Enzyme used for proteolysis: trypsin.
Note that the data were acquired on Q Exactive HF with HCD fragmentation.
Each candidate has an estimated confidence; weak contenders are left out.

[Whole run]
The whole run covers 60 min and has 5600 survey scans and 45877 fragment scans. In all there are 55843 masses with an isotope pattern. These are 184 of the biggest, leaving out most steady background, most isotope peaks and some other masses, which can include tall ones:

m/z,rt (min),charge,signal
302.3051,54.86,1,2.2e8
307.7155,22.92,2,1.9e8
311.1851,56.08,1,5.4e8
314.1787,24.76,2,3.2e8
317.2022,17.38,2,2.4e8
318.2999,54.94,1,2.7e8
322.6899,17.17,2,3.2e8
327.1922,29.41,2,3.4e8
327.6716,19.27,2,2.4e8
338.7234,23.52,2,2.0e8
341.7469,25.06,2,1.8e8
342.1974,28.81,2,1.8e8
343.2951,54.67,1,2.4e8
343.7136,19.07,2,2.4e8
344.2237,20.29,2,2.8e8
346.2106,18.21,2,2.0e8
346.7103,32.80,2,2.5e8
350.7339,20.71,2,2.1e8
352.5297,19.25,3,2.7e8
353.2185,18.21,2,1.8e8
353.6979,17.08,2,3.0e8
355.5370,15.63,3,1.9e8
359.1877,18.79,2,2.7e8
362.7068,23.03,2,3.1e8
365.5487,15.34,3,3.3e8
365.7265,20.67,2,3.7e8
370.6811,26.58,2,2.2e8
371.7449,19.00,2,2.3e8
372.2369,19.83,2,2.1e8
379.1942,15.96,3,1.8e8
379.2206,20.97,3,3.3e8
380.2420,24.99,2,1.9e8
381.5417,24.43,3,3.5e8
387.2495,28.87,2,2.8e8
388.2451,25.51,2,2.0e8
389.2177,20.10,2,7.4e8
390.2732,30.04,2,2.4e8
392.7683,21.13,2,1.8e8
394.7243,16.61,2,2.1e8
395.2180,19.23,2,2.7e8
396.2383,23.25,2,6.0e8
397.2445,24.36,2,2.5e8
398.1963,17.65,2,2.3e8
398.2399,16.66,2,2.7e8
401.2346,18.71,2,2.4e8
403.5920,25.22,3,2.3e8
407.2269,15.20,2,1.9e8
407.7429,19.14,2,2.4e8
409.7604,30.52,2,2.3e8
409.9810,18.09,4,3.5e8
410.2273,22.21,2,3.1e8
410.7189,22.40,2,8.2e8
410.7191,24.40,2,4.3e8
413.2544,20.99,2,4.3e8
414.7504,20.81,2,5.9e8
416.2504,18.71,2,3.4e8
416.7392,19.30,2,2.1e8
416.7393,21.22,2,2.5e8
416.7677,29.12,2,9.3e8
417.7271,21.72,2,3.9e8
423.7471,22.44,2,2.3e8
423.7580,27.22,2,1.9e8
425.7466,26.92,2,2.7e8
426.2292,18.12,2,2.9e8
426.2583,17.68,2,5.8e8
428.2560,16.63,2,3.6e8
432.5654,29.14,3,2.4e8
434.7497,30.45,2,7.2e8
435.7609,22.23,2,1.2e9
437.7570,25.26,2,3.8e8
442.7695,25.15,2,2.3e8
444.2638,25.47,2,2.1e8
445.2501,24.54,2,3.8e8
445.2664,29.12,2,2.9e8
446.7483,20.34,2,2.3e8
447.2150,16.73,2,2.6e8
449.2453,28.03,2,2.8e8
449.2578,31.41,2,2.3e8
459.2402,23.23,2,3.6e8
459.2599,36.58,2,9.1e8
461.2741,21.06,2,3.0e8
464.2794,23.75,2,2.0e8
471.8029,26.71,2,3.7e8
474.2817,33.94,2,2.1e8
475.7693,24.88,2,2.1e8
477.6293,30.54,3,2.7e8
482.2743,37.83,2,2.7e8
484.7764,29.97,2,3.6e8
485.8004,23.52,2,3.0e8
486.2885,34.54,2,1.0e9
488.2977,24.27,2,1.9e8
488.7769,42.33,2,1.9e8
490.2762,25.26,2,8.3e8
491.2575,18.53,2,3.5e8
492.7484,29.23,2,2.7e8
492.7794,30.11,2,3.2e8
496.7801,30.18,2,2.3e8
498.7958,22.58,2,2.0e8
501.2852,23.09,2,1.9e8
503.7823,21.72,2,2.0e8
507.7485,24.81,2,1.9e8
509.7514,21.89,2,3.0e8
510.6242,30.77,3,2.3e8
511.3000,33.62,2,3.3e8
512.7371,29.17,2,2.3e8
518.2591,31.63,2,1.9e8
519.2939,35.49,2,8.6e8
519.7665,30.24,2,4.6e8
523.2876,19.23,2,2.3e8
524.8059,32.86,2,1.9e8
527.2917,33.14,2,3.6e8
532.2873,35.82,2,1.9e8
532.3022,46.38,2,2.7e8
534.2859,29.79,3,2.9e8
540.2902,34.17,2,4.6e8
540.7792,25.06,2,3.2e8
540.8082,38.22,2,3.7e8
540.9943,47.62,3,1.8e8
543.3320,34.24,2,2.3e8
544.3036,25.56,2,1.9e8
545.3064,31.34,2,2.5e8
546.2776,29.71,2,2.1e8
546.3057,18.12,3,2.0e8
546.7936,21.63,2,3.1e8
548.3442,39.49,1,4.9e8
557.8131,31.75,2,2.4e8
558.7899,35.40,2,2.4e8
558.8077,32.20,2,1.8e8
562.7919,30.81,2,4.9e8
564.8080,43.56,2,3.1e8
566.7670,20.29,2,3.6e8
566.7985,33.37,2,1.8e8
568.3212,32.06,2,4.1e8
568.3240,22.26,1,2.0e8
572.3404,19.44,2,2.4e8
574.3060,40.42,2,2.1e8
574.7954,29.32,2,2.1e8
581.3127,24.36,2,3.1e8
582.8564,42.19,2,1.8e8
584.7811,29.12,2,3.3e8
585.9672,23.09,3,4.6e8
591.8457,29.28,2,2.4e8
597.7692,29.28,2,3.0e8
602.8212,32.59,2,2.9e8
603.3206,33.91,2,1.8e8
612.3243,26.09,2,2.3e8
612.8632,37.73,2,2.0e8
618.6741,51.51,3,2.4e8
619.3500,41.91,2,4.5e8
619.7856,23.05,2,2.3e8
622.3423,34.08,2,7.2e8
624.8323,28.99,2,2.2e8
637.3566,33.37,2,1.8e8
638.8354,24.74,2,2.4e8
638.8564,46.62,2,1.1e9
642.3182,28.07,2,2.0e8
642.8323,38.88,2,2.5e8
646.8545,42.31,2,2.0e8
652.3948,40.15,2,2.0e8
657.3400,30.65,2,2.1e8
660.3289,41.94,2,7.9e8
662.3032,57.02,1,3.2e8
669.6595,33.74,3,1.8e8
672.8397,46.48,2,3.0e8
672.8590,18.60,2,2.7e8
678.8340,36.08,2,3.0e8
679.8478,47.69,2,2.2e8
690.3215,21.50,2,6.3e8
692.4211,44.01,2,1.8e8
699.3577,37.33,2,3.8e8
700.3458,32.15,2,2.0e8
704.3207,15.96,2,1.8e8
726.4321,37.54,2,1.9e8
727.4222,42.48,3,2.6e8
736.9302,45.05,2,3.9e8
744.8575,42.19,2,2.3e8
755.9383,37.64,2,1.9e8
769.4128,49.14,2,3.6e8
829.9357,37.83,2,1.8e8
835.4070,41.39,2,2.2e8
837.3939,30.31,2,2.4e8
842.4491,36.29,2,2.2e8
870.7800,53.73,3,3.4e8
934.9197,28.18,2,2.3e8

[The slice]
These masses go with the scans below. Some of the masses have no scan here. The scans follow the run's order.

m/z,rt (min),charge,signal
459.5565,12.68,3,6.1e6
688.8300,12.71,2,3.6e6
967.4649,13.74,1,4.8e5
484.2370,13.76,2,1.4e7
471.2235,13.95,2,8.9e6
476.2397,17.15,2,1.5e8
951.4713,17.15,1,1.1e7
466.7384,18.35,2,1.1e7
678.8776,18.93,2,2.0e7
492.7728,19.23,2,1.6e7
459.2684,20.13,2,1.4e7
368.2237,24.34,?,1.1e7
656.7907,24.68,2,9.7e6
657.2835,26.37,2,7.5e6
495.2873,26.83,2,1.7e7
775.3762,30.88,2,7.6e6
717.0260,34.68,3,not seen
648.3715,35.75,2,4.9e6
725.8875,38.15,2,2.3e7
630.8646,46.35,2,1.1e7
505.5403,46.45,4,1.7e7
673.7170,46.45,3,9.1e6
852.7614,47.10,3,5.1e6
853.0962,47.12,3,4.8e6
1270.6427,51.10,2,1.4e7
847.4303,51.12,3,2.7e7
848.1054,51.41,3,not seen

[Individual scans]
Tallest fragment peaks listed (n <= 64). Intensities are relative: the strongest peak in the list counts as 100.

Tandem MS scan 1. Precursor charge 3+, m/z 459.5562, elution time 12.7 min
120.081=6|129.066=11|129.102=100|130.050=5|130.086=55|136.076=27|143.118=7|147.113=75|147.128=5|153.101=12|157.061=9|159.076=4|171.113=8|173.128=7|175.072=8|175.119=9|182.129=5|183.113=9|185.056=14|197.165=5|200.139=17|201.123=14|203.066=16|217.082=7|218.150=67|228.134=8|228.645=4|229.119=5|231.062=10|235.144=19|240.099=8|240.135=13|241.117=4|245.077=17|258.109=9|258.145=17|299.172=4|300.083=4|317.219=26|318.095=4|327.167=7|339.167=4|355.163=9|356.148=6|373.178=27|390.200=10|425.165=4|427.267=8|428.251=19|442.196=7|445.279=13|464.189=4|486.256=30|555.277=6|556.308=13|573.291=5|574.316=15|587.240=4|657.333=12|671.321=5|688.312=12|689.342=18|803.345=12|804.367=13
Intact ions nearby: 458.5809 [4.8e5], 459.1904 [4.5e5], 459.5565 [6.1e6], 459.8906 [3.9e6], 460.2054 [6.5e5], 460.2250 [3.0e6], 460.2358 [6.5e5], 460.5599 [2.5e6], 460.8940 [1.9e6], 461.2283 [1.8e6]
Peptide candidates:
#1 KEDISDDEQVAK [0.99]
Explained peaks: [(147.113, "y1"), (218.150, "y2"), (317.219, "y3"), (445.279, "y4"), (574.316, "y5"), (689.342, "y6"), (804.367, "y7"), (258.145, "b2"), (373.178, "b3"), (486.256, "b4"), (573.291, "b5"), (688.312, "b6"), (803.345, "b7"), (129.102, "y1-H2O"), (130.086, "y1-NH3"), (200.139, "y2-H2O"), (201.123, "y2-NH3"), (427.267, "y4-H2O"), (428.251, "y4-NH3"), (556.308, "y5-H2O"), (240.135, "b2-H2O"), (241.117, "b2-NH3"), (355.163, "b3-H2O"), (356.148, "b3-NH3"), (555.277, "b5-H2O"), (143.118, "int. VA-CO"), (171.113, "int. VA"), (175.072, "int. SD-CO"), (185.056, "int. SD-H2O"), (203.066, "int. SD"), (217.082, "int. ED-CO"), (228.134, "int. QV"), (229.119, "int. DI"), (231.062, "int. DD"), (240.099, "int. EQ-H2O"), (245.077, "int. ED"), (258.109, "int. EQ"), (299.172, "int. QVA"), (300.083, "int. SDD-H2O"), (318.095, "int. SDD")]

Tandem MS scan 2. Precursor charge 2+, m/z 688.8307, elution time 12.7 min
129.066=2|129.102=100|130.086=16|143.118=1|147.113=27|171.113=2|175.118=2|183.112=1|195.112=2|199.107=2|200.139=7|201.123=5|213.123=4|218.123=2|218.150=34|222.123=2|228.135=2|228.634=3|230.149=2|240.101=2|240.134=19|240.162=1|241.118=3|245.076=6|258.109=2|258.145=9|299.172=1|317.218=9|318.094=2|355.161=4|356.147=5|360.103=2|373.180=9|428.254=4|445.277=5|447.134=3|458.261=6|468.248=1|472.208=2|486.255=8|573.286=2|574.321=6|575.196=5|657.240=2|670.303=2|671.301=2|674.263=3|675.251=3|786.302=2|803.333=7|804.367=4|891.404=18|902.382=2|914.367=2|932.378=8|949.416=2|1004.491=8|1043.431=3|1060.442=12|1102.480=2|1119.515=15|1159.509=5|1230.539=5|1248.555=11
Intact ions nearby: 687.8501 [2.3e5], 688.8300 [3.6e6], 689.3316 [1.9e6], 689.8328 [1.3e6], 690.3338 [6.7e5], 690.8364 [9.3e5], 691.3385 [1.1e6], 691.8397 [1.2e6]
Same neutral mass as scan 1, in a different charge state and at about the same time. Recurring here: that scan's b5, b7, y1, y2, y3, y4, y5 and y7.
Peptide candidates:
#1 KEDISDDEQVAK [0.99]
Explained peaks: [(147.113, "y1"), (218.150, "y2"), (317.218, "y3"), (445.277, "y4"), (574.321, "y5"), (804.367, "y7"), (891.404, "y8"), (1004.491, "y9"), (1119.515, "y10"), (1248.555, "y11"), (258.145, "b2"), (486.255, "b4"), (573.286, "b5"), (803.333, "b7"), (932.378, "b8"), (1060.442, "b9"), (1159.509, "b10"), (1230.539, "b11"), (129.102, "y1-H2O"), (130.086, "y1-NH3"), (200.139, "y2-H2O"), (201.123, "y2-NH3"), (428.254, "y4-NH3"), (1102.480, "y10-NH3"), (240.134, "b2-H2O"), (241.118, "b2-NH3"), (355.161, "b3-H2O"), (356.147, "b3-NH3"), (468.248, "b4-H2O"), (670.303, "b6-H2O"), (914.367, "b8-H2O"), (230.149, "a2"), (458.261, "a4"), (143.118, "int. VA-CO"), (171.113, "int. VA"), (228.135, "int. QV"), (245.076, "int. ED"), (258.109, "int. EQ"), (299.172, "int. QVA"), (318.094, "int. SDD"), (360.103, "int. DDE"), (447.134, "int. SDDE")]

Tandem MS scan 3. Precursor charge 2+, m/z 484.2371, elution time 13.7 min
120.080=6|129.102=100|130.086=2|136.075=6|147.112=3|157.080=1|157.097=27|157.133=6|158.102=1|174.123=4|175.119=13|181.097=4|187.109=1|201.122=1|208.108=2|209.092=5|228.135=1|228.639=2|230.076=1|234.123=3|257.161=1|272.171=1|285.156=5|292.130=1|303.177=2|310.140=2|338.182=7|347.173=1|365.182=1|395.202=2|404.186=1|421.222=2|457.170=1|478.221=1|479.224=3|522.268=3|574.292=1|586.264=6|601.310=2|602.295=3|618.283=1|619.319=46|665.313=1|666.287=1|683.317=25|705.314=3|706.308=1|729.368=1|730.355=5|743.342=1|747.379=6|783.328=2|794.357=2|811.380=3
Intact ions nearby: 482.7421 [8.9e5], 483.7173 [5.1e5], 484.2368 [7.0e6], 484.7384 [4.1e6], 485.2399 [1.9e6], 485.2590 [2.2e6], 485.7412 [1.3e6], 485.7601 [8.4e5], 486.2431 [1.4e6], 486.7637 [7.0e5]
Peptide candidates:
#1 GVQPTM[Oxidation]YR [0.99]
Explained peaks: [(175.119, "y1"), (338.182, "y2"), (586.264, "y4"), (683.317, "y5"), (811.380, "y6"), (157.097, "b2"), (285.156, "b3"), (421.222, "y3-CH4SO"), (522.268, "y4-CH4SO"), (619.319, "y5-CH4SO"), (665.313, "y5-H2O"), (666.287, "y5-NH3"), (747.379, "y6-CH4SO"), (794.357, "y6-NH3"), (365.182, "b4-NH3"), (129.102, "a2"), (257.161, "a3"), (228.135, "int. VQ"), (136.075, "imm(Y)")]

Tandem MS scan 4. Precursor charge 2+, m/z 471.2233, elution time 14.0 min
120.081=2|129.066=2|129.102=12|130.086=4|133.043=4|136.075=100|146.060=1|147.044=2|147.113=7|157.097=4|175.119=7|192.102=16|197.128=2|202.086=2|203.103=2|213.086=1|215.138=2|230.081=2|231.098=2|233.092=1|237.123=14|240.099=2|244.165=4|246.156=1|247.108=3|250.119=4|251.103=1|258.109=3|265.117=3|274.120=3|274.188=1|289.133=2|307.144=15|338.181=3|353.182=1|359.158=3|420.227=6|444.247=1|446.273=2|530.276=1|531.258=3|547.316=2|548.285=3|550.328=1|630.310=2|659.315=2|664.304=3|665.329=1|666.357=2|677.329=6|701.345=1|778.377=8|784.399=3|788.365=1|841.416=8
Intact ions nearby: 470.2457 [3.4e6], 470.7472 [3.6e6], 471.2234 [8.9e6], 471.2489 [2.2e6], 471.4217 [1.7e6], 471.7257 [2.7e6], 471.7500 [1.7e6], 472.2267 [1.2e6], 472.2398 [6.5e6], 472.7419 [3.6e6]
Peptide candidates:
#1 YTEQLC[Carbamidomethyl]K [0.99]
Explained peaks: [(147.113, "y1"), (307.144, "y2"), (420.227, "y3"), (548.285, "y4"), (677.329, "y5"), (778.377, "y6"), (265.117, "b2"), (129.102, "y1-H2O"), (130.086, "y1-NH3"), (289.133, "y2-H2O"), (530.276, "y4-H2O"), (531.258, "y4-NH3"), (659.315, "y5-H2O"), (247.108, "b2-H2O"), (237.123, "a2"), (203.103, "int. TE-CO"), (213.086, "int. TE-H2O"), (231.098, "int. TE"), (240.099, "int. EQ-H2O"), (258.109, "int. EQ"), (274.120, "int. LC[Carbamidomethyl]"), (359.158, "int. TEQ"), (133.043, "imm(C(cam))"), (136.075, "imm(Y)")]

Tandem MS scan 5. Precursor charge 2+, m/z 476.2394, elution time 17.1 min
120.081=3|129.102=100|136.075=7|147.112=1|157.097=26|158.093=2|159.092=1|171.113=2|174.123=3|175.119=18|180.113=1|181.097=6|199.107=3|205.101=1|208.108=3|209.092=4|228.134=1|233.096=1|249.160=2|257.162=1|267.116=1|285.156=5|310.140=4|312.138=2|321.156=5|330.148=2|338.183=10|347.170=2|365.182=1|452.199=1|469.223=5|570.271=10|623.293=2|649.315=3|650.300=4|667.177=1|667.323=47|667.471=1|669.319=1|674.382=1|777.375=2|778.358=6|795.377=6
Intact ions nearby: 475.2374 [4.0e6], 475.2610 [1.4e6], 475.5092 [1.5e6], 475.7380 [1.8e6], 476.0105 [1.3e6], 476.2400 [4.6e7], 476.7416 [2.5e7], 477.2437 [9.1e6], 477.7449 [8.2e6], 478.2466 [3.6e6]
Relative to scan 3, this peptide measures about 16.00 Da lighter. Shared peaks include that scan's b2, b3, y1 and y2. Moved by the same mass: scan 3's y4 to 570.271, y5 to 667.323, y6 to 795.377.
Peptide candidates:
#1 GVQPTMYR [0.99]
Explained peaks: [(175.119, "y1"), (338.183, "y2"), (469.223, "y3"), (570.271, "y4"), (667.323, "y5"), (795.377, "y6"), (157.097, "b2"), (285.156, "b3"), (158.093, "y1-NH3"), (321.156, "y2-NH3"), (452.199, "y3-NH3"), (649.315, "y5-H2O"), (650.300, "y5-NH3"), (778.358, "y6-NH3"), (365.182, "b4-NH3"), (129.102, "a2"), (257.162, "a3"), (171.113, "int. PT-CO"), (181.097, "int. PT-H2O"), (199.107, "int. PT"), (205.101, "int. TM-CO"), (228.134, "int. VQ"), (233.096, "int. TM"), (312.138, "int. PTM-H2O"), (330.148, "int. PTM"), (136.075, "imm(Y)")]

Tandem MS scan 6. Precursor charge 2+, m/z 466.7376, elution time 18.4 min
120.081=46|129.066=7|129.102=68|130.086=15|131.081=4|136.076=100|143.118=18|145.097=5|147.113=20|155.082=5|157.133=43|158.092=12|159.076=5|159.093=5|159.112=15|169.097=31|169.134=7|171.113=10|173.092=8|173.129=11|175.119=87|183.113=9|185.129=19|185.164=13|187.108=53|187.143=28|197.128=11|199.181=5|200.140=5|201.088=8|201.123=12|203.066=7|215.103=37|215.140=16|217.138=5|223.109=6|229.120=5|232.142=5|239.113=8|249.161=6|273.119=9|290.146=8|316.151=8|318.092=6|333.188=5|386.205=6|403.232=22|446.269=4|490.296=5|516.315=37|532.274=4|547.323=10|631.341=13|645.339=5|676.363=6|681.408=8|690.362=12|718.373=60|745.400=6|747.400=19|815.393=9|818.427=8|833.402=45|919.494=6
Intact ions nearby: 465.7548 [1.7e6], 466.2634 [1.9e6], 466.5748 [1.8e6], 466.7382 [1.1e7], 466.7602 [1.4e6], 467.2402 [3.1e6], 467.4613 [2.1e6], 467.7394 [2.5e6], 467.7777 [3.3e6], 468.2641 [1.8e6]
Peptide candidates:
#1 VDSDIIDR [0.99]
Explained peaks: [(175.119, "y1"), (290.146, "y2"), (403.232, "y3"), (516.315, "y4"), (631.341, "y5"), (718.373, "y6"), (833.402, "y7"), (215.103, "b2"), (158.092, "y1-NH3"), (273.119, "y2-NH3"), (386.205, "y3-NH3"), (815.393, "y7-H2O"), (187.108, "a2"), (316.151, "int. SDI"), (318.092, "int. DSD")]
Probably co-isolated: ALAETIASR, charge 2, m/z 466.26; its peaks: b2 185.129, y3 333.188, y5 547.323, y6 676.363, y7 747.400

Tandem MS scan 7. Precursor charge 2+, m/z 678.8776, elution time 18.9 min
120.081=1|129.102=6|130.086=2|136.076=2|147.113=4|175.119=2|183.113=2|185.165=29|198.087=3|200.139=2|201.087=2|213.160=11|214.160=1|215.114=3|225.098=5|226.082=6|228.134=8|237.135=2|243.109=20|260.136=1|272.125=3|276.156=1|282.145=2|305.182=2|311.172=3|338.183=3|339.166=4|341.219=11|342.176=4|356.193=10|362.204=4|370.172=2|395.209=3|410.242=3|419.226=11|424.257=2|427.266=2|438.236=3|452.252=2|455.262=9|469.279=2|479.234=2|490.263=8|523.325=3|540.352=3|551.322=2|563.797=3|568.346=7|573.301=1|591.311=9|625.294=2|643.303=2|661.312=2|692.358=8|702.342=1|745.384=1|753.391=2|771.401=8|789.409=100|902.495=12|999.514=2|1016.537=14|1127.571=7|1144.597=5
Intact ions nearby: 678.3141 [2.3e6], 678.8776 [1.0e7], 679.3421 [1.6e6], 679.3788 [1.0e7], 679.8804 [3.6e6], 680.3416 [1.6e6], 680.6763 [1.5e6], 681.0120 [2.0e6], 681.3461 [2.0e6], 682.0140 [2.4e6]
Peptide candidates:
#1 LVQNLPTTAGGGTK [0.99]
Explained peaks: [(147.113, "y1"), (305.182, "y3"), (362.204, "y4"), (419.226, "y5"), (490.263, "y6"), (591.311, "y7"), (692.358, "y8"), (789.409, "y9"), (395.209, "y9(2+)"), (902.495, "y10"), (1016.537, "y11"), (1144.597, "y12"), (213.160, "b2"), (341.219, "b3"), (455.262, "b4"), (568.346, "b5"), (129.102, "y1-H2O"), (130.086, "y1-NH3"), (573.301, "y7-H2O"), (771.401, "y9-H2O"), (999.514, "y11-NH3"), (1127.571, "y12-NH3"), (563.797, "y12-H2O(2+)"), (438.236, "b4-NH3"), (551.322, "b5-NH3"), (185.165, "a2"), (427.266, "a4"), (540.352, "a5"), (200.139, "int. VQ-CO"), (215.114, "int. QN-CO"), (228.134, "int. VQ"), (243.109, "int. QN"), (342.176, "int. VQN"), (356.193, "int. QNL")]

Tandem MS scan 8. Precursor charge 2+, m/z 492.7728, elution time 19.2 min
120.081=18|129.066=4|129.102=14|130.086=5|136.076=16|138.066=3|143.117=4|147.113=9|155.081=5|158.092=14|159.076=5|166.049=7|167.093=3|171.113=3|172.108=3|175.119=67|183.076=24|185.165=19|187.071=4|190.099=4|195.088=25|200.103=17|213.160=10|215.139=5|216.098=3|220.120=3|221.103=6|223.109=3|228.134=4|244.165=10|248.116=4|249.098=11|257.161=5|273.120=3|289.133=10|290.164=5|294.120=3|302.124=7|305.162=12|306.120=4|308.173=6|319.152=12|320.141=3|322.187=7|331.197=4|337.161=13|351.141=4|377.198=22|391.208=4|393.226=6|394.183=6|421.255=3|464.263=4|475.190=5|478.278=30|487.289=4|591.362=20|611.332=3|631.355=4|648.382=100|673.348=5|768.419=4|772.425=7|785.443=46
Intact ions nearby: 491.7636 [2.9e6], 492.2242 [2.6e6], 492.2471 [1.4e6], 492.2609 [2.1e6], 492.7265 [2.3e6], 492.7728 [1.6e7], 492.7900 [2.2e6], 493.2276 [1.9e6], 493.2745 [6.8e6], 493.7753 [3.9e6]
Peptide candidates:
#1 AQHGIGVFR [0.99]
Explained peaks: [(175.119, "y1"), (322.187, "y2"), (421.255, "y3"), (478.278, "y4"), (591.362, "y5"), (648.382, "y6"), (785.443, "y7"), (393.226, "y7(2+)"), (200.103, "b2"), (337.161, "b3"), (394.183, "b4"), (158.092, "y1-NH3"), (305.162, "y2-NH3"), (631.355, "y6-NH3"), (768.419, "y7-NH3"), (183.076, "b2-NH3"), (319.152, "b3-H2O"), (172.108, "a2"), (143.117, "int. GI-CO"), (167.093, "int. HG-CO"), (171.113, "int. GI"), (195.088, "int. HG"), (228.134, "int. GIG"), (308.173, "int. HGI"), (120.081, "imm(F)")]

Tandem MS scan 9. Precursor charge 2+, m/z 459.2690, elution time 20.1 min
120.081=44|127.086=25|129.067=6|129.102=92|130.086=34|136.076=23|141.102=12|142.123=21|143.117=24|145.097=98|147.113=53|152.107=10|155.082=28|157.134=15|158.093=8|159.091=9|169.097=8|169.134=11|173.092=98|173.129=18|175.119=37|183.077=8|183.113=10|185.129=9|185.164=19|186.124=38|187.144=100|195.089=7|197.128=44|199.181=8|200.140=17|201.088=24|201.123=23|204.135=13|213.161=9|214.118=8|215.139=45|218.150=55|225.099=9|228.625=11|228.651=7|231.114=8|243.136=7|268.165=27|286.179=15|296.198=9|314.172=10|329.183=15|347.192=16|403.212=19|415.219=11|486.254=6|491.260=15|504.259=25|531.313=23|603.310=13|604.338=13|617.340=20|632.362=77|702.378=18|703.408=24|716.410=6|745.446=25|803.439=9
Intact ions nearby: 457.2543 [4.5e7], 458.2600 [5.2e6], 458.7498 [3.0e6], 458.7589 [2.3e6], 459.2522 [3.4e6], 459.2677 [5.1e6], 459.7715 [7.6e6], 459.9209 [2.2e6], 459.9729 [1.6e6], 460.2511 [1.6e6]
Peptide candidates:
#1 ATITALEAK [0.99]
Explained peaks: [(147.113, "y1"), (218.150, "y2"), (347.192, "y3"), (531.313, "y5"), (632.362, "y6"), (745.446, "y7"), (173.092, "b2"), (286.179, "b3"), (129.102, "y1-H2O"), (130.086, "y1-NH3"), (200.140, "y2-H2O"), (201.123, "y2-NH3"), (329.183, "y3-H2O"), (155.082, "b2-H2O"), (268.165, "b3-H2O"), (145.097, "a2"), (314.172, "int. ALE"), (415.219, "int. TALE")]

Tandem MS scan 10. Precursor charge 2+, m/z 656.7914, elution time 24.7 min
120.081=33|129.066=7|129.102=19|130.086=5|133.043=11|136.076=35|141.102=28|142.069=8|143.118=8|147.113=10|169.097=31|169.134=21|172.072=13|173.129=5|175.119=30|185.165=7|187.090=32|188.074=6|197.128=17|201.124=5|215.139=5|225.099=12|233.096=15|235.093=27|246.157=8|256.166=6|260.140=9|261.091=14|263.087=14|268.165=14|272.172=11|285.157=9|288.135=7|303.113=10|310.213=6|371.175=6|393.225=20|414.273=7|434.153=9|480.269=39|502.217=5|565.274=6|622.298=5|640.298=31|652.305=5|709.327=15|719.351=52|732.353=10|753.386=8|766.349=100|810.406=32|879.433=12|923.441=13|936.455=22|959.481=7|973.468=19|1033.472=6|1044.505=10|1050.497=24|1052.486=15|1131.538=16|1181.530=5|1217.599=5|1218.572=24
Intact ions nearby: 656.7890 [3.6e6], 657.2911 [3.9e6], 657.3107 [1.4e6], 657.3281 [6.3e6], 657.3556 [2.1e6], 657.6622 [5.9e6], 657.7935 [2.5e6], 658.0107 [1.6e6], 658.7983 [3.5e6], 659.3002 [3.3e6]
Peptide candidates:
#1 MMNGIGGSGDFAR [0.99]
Explained peaks: [(175.119, "y1"), (246.157, "y2"), (393.225, "y3"), (565.274, "y5"), (652.305, "y6"), (709.327, "y7"), (766.349, "y8"), (879.433, "y9"), (936.455, "y10"), (1050.497, "y11"), (1181.530, "y12"), (263.087, "b2"), (434.153, "b4"), (1033.472, "y11-NH3"), (235.093, "a2"), (285.157, "int. NGI"), (303.113, "int. MNG"), (120.081, "imm(F)")]
Probably co-isolated: APVIFSHSSAYGIC[Carbamidomethyl]PHAR, charge 3, m/z 657.33; its peaks: b2 169.097, b3 268.165, y4 480.269, y5 640.298, y6 753.386, y7 810.406, y8 973.468, y9 1044.505, y10 1131.538, b12 1217.599, y11 1218.572

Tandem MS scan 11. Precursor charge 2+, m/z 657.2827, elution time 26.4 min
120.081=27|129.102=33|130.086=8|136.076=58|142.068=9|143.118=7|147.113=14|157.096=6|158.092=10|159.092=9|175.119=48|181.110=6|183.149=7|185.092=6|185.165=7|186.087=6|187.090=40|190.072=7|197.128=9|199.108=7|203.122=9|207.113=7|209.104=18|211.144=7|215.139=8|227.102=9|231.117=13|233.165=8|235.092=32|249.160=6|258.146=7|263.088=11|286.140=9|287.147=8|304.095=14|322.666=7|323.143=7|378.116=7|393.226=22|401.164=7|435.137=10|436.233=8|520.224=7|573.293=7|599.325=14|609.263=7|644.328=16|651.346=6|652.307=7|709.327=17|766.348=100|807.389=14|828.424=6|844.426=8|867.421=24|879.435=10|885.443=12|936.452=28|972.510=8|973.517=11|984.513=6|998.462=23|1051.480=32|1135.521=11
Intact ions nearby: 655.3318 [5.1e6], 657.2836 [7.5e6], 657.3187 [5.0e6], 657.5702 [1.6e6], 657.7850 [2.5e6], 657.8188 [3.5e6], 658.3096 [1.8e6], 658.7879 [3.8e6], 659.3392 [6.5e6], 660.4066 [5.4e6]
Relative to scan 10, the neutral mass is about 0.98 Da heavier. Shared peaks include scan 10's b2, y1, y3, y6, y7, y8, y9 and y10. Shifted by that mass: scan 10's b4 to 435.137, y11 to 1051.480.
Peptide candidates:
#1 MMN[Deamidated]GIGGSGDFAR [0.99]
Explained peaks: [(175.119, "y1"), (393.226, "y3"), (652.307, "y6"), (709.327, "y7"), (766.348, "y8"), (879.435, "y9"), (936.452, "y10"), (1051.480, "y11"), (263.088, "b2"), (378.116, "b3"), (435.137, "b4"), (158.092, "y1-NH3"), (235.092, "a2"), (286.140, "int. N[Deamidated]GI"), (304.095, "int. MN[Deamidated]G"), (120.081, "imm(F)")]

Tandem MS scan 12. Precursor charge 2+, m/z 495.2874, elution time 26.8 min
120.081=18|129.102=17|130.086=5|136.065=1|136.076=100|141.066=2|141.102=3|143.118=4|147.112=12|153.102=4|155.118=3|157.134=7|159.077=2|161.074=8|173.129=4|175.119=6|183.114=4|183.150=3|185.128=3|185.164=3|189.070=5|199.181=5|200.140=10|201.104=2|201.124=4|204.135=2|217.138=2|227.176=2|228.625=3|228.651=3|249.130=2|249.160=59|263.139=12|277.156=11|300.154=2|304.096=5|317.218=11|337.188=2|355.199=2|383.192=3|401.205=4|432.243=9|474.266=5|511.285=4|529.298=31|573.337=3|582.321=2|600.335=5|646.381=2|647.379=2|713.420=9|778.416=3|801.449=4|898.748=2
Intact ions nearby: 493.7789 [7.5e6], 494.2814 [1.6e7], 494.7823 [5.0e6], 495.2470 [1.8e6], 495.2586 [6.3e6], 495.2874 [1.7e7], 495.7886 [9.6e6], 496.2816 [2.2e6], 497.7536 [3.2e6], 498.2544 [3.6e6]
Peptide candidates:
#1 YILAPDGLK [0.95]
Explained peaks: [(147.112, "y1"), (317.218, "y3"), (432.243, "y4"), (529.298, "y5"), (600.335, "y6"), (713.420, "y7"), (277.156, "b2"), (129.102, "y1-H2O"), (130.086, "y1-NH3"), (511.285, "y5-H2O"), (582.321, "y6-H2O"), (249.160, "a2"), (157.134, "int. LA-CO"), (185.128, "int. LA"), (199.181, "int. IL-CO"), (227.176, "int. IL"), (383.192, "int. PDGL"), (136.076, "imm(Y)")]

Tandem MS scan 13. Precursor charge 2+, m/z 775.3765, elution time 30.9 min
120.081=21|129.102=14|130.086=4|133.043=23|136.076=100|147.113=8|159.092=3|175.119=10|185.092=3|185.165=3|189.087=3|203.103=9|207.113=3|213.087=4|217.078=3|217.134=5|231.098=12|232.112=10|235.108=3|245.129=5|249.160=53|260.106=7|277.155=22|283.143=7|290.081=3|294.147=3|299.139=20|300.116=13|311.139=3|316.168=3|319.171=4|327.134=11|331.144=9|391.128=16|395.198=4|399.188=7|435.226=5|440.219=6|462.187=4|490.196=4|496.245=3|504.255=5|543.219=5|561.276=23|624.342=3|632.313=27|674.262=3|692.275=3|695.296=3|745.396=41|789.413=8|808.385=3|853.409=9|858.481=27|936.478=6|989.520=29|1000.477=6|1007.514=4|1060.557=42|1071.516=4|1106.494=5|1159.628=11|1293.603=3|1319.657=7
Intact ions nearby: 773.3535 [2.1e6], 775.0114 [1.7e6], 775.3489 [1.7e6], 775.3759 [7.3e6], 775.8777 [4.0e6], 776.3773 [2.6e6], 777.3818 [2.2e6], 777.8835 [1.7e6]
Peptide candidates:
#1 TEC[Carbamidomethyl]VAMILAGGQGSR [0.99]
Explained peaks: [(175.119, "y1"), (319.171, "y3"), (504.255, "y5"), (561.276, "y6"), (632.313, "y7"), (745.396, "y8"), (858.481, "y9"), (989.520, "y10"), (1060.557, "y11"), (1159.628, "y12"), (1319.657, "y13"), (231.098, "b2"), (391.128, "b3"), (490.196, "b4"), (692.275, "b6"), (213.087, "b2-H2O"), (543.219, "b5-H2O"), (674.262, "b6-H2O"), (203.103, "a2"), (316.168, "int. AMI"), (331.144, "int. C[Carbamidomethyl]VA"), (462.187, "int. C[Carbamidomethyl]VAM"), (133.043, "imm(C(cam))")]

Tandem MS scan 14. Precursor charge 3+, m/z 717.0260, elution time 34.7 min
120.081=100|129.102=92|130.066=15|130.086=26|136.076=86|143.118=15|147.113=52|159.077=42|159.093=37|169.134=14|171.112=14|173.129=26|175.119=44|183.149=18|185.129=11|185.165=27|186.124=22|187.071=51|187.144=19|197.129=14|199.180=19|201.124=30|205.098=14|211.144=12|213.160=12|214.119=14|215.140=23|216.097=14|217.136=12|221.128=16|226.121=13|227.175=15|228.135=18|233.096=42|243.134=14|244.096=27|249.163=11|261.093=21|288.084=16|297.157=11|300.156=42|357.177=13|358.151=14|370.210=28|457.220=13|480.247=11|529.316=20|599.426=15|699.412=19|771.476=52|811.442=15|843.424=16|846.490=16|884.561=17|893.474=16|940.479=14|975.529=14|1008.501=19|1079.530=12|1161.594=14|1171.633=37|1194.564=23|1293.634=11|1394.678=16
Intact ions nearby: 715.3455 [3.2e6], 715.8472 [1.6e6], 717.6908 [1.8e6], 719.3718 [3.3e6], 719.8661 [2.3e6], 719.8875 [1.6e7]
Peptide candidates:
#1 DALLENVTVDAN[Deamidated]GKIDFADK [0.99]
Explained peaks: [(147.113, "y1"), (480.247, "y4"), (893.474, "y8"), (1008.501, "y9"), (1079.530, "y10"), (1194.564, "y11"), (1293.634, "y12"), (1394.678, "y13"), (187.071, "b2"), (300.156, "b3"), (129.102, "y1-H2O"), (130.086, "y1-NH3"), (159.077, "a2"), (357.177, "int. LEN"), (120.081, "imm(F)")]

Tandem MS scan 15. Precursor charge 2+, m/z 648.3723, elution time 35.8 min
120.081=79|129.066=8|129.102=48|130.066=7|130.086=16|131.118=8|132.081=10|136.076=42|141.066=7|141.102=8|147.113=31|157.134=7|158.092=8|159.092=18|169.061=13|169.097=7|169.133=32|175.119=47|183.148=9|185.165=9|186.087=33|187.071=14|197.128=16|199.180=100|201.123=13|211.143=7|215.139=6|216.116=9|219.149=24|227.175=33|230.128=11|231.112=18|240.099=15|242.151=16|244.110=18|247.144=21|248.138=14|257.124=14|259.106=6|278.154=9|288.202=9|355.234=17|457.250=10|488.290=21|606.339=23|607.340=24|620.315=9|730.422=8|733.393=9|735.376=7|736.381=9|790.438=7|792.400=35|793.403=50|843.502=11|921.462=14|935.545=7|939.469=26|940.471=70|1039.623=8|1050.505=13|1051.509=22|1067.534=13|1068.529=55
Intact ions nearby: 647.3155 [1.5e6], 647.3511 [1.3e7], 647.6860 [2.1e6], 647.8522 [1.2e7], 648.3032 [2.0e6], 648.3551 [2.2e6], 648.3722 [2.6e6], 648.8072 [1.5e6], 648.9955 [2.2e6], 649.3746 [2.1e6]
Peptide candidates: unidentified
Some peaks fit a peptide that may have been co-isolated: IIQFGEGNFLR, charge 2, m/z 647.35; its peaks: y1 175.119, b2 227.175, y2 288.202, b3 355.234, y5 606.339, y6 735.376, y7 792.400, y8 939.469, y9 1067.534

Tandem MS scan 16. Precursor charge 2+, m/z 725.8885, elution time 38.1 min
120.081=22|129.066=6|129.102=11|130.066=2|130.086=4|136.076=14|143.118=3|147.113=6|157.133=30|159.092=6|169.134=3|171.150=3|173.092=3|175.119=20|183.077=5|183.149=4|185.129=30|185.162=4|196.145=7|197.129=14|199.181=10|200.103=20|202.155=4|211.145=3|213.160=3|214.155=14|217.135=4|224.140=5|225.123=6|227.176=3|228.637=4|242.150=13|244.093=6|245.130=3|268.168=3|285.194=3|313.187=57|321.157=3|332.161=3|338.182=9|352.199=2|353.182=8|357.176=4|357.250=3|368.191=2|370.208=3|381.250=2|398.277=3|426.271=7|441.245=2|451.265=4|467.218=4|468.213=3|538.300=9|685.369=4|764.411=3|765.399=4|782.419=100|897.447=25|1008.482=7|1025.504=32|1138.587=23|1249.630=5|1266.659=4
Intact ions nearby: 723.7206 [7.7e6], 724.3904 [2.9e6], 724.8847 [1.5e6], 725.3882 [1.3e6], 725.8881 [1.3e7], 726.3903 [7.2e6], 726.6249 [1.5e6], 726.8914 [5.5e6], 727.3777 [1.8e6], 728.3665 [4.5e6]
Peptide candidates:
#1 LAQLQDPFSLYR [0.99]
Explained peaks: [(175.119, "y1"), (338.182, "y2"), (451.265, "y3"), (538.300, "y4"), (685.369, "y5"), (782.419, "y6"), (897.447, "y7"), (1025.504, "y8"), (1138.587, "y9"), (1266.659, "y10"), (185.129, "b2"), (313.187, "b3"), (426.271, "b4"), (321.157, "y2-NH3"), (764.411, "y6-H2O"), (765.399, "y6-NH3"), (1008.482, "y8-NH3"), (1249.630, "y10-NH3"), (157.133, "a2"), (285.194, "a3"), (398.277, "a4"), (200.103, "int. AQ"), (214.155, "int. QL-CO"), (217.135, "int. PF-CO"), (242.150, "int. QL"), (244.093, "int. QD"), (245.130, "int. PF"), (332.161, "int. PFS"), (357.176, "int. LQD"), (370.208, "int. QLQ"), (441.245, "int. AQLQ"), (120.081, "imm(F)"), (136.076, "imm(Y)")]

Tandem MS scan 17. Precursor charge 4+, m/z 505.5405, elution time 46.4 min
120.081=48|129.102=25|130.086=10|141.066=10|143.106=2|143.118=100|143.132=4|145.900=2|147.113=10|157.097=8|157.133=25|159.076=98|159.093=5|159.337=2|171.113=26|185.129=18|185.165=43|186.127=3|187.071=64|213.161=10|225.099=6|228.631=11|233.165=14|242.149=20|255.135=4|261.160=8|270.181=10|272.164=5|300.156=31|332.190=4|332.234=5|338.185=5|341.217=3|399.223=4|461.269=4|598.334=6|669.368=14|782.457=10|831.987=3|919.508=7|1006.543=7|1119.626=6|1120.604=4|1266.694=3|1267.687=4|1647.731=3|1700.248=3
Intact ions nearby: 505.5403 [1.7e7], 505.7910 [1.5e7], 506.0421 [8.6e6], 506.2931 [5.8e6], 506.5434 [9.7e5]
Peptide candidates:
#1 DALVGIALFLSHLAHEGKK [0.99]
Explained peaks: [(147.113, "y1"), (461.269, "y4"), (598.334, "y5"), (669.368, "y6"), (782.457, "y7"), (919.508, "y8"), (1006.543, "y9"), (1119.626, "y10"), (1266.694, "y11"), (187.071, "b2"), (300.156, "b3"), (399.223, "b4"), (129.102, "y1-H2O"), (130.086, "y1-NH3"), (159.076, "a2"), (272.164, "a3"), (143.118, "int. GI-CO"), (157.097, "int. VG"), (157.133, "int. AL-CO"), (171.113, "int. GI"), (185.129, "int. AL"), (185.165, "int. LV-CO"), (213.161, "int. LV"), (225.099, "int. SH"), (233.165, "int. LF-CO"), (242.149, "int. GIA"), (261.160, "int. LF"), (270.181, "int. LVG"), (338.185, "int. LSH"), (341.217, "int. ALVG"), (120.081, "imm(F)"), (1267.687, "y11 iso1")]

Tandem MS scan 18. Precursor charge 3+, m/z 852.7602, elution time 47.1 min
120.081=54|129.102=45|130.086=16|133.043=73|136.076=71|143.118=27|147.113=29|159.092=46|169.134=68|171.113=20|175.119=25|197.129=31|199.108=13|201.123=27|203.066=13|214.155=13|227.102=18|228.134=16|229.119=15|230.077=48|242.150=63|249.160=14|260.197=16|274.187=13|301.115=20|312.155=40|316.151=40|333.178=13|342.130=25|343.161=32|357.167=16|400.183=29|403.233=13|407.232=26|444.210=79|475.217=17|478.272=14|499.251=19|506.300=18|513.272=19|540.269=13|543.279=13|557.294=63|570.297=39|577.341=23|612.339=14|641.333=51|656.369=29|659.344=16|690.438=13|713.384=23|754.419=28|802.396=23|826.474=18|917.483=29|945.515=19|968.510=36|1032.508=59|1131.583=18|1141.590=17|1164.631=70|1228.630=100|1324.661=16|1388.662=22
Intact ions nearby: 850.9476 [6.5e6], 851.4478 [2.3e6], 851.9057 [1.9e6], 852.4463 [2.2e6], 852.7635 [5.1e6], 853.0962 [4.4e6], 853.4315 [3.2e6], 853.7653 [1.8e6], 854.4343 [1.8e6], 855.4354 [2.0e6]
Peptide candidates:
#1 SDIQIVGINDLC[Carbamidomethyl]PVDYLAYM[Oxidation]LK [0.99]
Explained peaks: [(147.113, "y1"), (260.197, "y2"), (407.232, "y3"), (570.297, "y4"), (641.333, "y5"), (754.419, "y6"), (917.483, "y7"), (1032.508, "y8"), (1131.583, "y9"), (1228.630, "y10"), (1388.662, "y11"), (203.066, "b2"), (316.151, "b3"), (444.210, "b4"), (557.294, "b5"), (656.369, "b6"), (713.384, "b7"), (826.474, "b8"), (129.102, "y1-H2O"), (130.086, "y1-NH3"), (506.300, "y4-CH4SO"), (968.510, "y8-CH4SO"), (1164.631, "y10-CH4SO"), (1324.661, "y11-CH4SO"), (540.269, "b5-NH3"), (143.118, "int. GI-CO"), (169.134, "int. PV-CO"), (171.113, "int. GI"), (197.129, "int. PV"), (201.123, "int. DI-CO"), (214.155, "int. IQ-CO"), (228.134, "int. IN"), (229.119, "int. DI"), (230.077, "int. ND"), (242.150, "int. IQ"), (312.155, "int. PVD"), (343.161, "int. IND"), (400.183, "int. GIND"), (475.217, "int. PVDY"), (659.344, "int. PVDYLA"), (133.043, "imm(C(cam))"), (136.076, "imm(Y)")]

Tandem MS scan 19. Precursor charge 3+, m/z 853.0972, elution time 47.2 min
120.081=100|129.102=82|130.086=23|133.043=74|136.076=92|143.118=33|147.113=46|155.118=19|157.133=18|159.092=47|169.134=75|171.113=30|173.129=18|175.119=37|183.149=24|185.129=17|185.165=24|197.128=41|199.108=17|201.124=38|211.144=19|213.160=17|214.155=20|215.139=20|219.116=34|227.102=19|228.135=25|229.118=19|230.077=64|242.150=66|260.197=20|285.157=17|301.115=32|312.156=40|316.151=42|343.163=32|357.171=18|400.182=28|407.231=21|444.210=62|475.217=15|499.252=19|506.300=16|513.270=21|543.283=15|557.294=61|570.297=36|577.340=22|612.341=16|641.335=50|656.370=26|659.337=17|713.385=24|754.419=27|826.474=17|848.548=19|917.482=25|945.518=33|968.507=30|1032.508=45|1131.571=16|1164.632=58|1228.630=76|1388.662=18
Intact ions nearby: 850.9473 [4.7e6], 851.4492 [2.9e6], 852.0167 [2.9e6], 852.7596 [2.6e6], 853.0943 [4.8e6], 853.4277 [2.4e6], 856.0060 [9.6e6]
Peptide candidates:
#1 SDIQIVGINDLC[Carbamidomethyl]PVDYLAYM[Oxidation]LK at M+1 [0.98]
Explained peaks: [(147.113, "y1"), (260.197, "y2"), (407.231, "y3"), (570.297, "y4"), (641.335, "y5"), (754.419, "y6"), (917.482, "y7"), (1032.508, "y8"), (1131.571, "y9"), (1228.630, "y10"), (1388.662, "y11"), (316.151, "b3"), (444.210, "b4"), (557.294, "b5"), (713.385, "b7"), (826.474, "b8"), (129.102, "y1-H2O"), (130.086, "y1-NH3"), (506.300, "y4-CH4SO"), (577.340, "y5-CH4SO"), (968.507, "y8-CH4SO"), (1164.632, "y10-CH4SO"), (285.157, "int. GIN"), (312.156, "int. PVD"), (343.163, "int. IND"), (400.182, "int. GIND"), (475.217, "int. PVDY"), (659.337, "int. PVDYLA"), (133.043, "imm(C(cam))"), (136.076, "imm(Y)")]

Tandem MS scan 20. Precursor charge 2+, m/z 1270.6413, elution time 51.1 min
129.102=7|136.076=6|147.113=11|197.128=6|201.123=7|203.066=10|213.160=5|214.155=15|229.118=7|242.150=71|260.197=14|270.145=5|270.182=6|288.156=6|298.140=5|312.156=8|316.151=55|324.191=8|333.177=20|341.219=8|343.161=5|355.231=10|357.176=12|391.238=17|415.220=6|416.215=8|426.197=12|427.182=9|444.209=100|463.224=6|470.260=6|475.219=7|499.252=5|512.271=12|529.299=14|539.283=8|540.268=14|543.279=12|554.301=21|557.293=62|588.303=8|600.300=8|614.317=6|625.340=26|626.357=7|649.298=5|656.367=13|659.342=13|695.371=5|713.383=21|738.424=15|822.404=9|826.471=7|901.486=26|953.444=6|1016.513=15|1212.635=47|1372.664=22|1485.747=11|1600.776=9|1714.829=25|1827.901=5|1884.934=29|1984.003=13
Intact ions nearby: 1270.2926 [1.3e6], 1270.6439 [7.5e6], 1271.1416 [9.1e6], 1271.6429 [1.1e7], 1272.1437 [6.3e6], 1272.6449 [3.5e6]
Relative to scan 18, this peptide measures about 15.99 Da lighter. Shared peaks include scan 18's b3, b4, b5, b6, b7, b8, y1 and y2. Shifted by that mass: scan 18's y3 to 391.238, y4 to 554.301, y5 to 625.340, y6 to 738.424, y7 to 901.486.
Peptide candidates:
#1 SDIQIVGINDLC[Carbamidomethyl]PVDYLAYMLK [0.99]
Explained peaks: [(147.113, "y1"), (260.197, "y2"), (391.238, "y3"), (554.301, "y4"), (625.340, "y5"), (738.424, "y6"), (901.486, "y7"), (1016.513, "y8"), (1212.635, "y10"), (1372.664, "y11"), (1485.747, "y12"), (1600.776, "y13"), (1714.829, "y14"), (1827.901, "y15"), (1884.934, "y16"), (1984.003, "y17"), (203.066, "b2"), (316.151, "b3"), (444.209, "b4"), (557.293, "b5"), (656.367, "b6"), (713.383, "b7"), (826.471, "b8"), (129.102, "y1-H2O"), (298.140, "b3-H2O"), (426.197, "b4-H2O"), (427.182, "b4-NH3"), (539.283, "b5-H2O"), (540.268, "b5-NH3"), (695.371, "b7-H2O"), (288.156, "a3"), (416.215, "a4"), (529.299, "a5"), (197.128, "int. PV"), (201.123, "int. DI-CO"), (213.160, "int. IV"), (214.155, "int. IQ-CO"), (229.118, "int. DI"), (242.150, "int. IQ"), (270.182, "int. IVG"), (312.156, "int. PVD"), (341.219, "int. QIV"), (343.161, "int. IND"), (357.176, "int. DIQ"), (470.260, "int. DIQI"), (475.219, "int. PVDY"), (588.303, "int. PVDYL"), (659.342, "int. PVDYLA"), (136.076, "imm(Y)")]

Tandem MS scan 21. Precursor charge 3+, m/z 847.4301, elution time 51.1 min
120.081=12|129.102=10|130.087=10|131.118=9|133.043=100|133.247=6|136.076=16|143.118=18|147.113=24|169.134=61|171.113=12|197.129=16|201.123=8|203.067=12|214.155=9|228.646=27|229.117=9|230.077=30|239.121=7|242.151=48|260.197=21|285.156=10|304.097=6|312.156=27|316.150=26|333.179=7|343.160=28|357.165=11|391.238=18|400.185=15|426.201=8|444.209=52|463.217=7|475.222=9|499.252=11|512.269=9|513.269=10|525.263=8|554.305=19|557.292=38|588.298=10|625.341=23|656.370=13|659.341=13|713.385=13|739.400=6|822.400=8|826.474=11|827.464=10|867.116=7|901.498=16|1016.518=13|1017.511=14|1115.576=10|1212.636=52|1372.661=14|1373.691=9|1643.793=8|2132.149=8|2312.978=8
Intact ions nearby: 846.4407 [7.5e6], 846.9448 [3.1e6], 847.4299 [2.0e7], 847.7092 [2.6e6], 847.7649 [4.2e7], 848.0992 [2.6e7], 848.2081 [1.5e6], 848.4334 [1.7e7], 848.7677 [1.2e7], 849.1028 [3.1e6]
Same neutral mass as scan 20, in a different charge state and at about the same time. Shared peaks include scan 20's y2, y3, y4, y5, y7, y8, y10 and y11.
Peptide candidates:
#1 SDIQIVGINDLC[Carbamidomethyl]PVDYLAYMLK [0.99]
Explained peaks: [(147.113, "y1"), (260.197, "y2"), (391.238, "y3"), (554.305, "y4"), (625.341, "y5"), (901.498, "y7"), (1016.518, "y8"), (1115.576, "y9"), (1212.636, "y10"), (1372.661, "y11"), (203.067, "b2"), (316.150, "b3"), (444.209, "b4"), (557.292, "b5"), (656.370, "b6"), (713.385, "b7"), (826.474, "b8"), (129.102, "y1-H2O"), (130.087, "y1-NH3"), (426.201, "b4-H2O"), (285.156, "int. GIN"), (312.156, "int. PVD"), (343.160, "int. IND"), (400.185, "int. GIND"), (463.217, "int. DYLA"), (475.222, "int. PVDY"), (659.341, "int. PVDYLA"), (133.043, "imm(C(cam))"), (136.076, "imm(Y)")]

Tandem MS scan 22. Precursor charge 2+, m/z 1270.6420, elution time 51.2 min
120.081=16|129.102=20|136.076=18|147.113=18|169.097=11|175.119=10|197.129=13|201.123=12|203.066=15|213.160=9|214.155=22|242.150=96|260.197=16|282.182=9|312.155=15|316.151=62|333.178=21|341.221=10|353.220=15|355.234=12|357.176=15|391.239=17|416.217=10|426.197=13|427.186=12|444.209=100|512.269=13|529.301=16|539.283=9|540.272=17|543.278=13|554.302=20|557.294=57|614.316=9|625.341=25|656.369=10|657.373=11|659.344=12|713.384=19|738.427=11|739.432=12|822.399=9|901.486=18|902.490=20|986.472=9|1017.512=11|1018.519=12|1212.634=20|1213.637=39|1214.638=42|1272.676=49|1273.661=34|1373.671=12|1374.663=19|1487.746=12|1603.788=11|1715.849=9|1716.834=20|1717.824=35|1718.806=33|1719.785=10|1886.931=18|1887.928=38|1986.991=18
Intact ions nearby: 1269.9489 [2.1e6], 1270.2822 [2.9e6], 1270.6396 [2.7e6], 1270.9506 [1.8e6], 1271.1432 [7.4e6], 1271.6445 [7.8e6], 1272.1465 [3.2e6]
Same neutral mass as scan 21, in a different charge state and at about the same time. Shared peaks include scan 21's b7, y1, y2, y3, y4, y5, y7 and y10.
Peptide candidates:
#1 SDIQIVGINDLC[Carbamidomethyl]PVDYLAYMLK [0.99]
Explained peaks: [(147.113, "y1"), (260.197, "y2"), (391.239, "y3"), (554.302, "y4"), (625.341, "y5"), (738.427, "y6"), (901.486, "y7"), (1212.634, "y10"), (203.066, "b2"), (316.151, "b3"), (444.209, "b4"), (557.294, "b5"), (656.369, "b6"), (713.384, "b7"), (1986.991, "b18"), (129.102, "y1-H2O"), (426.197, "b4-H2O"), (427.186, "b4-NH3"), (539.283, "b5-H2O"), (540.272, "b5-NH3"), (416.217, "a4"), (529.301, "a5"), (312.155, "int. PVD"), (341.221, "int. QIV"), (355.234, "int. IQI"), (357.176, "int. DIQ"), (659.344, "int. PVDYLA"), (136.076, "imm(Y)")]

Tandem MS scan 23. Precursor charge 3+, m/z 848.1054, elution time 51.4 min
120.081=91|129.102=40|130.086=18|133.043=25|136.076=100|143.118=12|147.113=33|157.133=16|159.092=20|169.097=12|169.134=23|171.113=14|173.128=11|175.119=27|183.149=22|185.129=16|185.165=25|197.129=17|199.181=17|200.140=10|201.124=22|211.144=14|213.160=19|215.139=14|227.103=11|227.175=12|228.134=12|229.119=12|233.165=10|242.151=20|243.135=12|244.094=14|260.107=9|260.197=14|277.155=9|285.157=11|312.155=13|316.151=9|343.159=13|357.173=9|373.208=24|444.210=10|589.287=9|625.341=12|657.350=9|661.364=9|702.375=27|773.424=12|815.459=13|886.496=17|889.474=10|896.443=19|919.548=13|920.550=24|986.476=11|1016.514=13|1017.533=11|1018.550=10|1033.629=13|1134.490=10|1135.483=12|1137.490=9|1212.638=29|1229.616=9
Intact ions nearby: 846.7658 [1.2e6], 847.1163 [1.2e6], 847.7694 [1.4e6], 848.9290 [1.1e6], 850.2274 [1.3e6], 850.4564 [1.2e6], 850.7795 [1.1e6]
Peptide candidates:
#1 SDIQIVGINDLC[Carbamidomethyl]PVDYLAYMLK at M+2 [0.80]
#2 other [0.20]
Explained peaks: [(147.113, "y1"), (260.197, "y2"), (625.341, "y5"), (1016.514, "y8"), (1212.638, "y10"), (316.151, "b3"), (444.210, "b4"), (129.102, "y1-H2O"), (130.086, "y1-NH3"), (285.157, "int. GIN"), (312.155, "int. PVD"), (343.159, "int. IND"), (133.043, "imm(C(cam))"), (136.076, "imm(Y)")]

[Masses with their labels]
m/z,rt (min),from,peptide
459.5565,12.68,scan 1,KEDISDDEQVAK
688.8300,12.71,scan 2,KEDISDDEQVAK
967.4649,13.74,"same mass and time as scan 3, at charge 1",GVQPTM[Oxidation]YR
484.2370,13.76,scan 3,GVQPTM[Oxidation]YR
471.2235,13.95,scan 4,YTEQLC[Carbamidomethyl]K
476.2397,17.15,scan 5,GVQPTMYR
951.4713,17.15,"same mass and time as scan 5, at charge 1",GVQPTMYR
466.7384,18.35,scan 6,VDSDIIDR
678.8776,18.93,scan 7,LVQNLPTTAGGGTK
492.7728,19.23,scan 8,AQHGIGVFR
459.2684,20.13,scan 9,ATITALEAK
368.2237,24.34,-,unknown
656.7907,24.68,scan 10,MMNGIGGSGDFAR
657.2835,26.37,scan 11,MMN[Deamidated]GIGGSGDFAR
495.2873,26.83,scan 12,YILAPDGLK
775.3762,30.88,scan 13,TEC[Carbamidomethyl]VAMILAGGQGSR
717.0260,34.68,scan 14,DALLENVTVDAN[Deamidated]GKIDFADK
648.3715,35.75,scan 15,unknown
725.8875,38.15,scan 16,LAQLQDPFSLYR
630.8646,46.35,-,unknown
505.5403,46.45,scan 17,DALVGIALFLSHLAHEGKK
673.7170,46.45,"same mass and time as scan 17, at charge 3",DALVGIALFLSHLAHEGKK
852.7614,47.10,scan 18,SDIQIVGINDLC[Carbamidomethyl]PVDYLAYM[Oxidation]LK
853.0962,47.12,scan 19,SDIQIVGINDLC[Carbamidomethyl]PVDYLAYM[Oxidation]LK at M+1
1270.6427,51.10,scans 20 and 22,SDIQIVGINDLC[Carbamidomethyl]PVDYLAYMLK
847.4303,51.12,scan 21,SDIQIVGINDLC[Carbamidomethyl]PVDYLAYMLK
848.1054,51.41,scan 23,SDIQIVGINDLC[Carbamidomethyl]PVDYLAYMLK at M+2 (uncertain)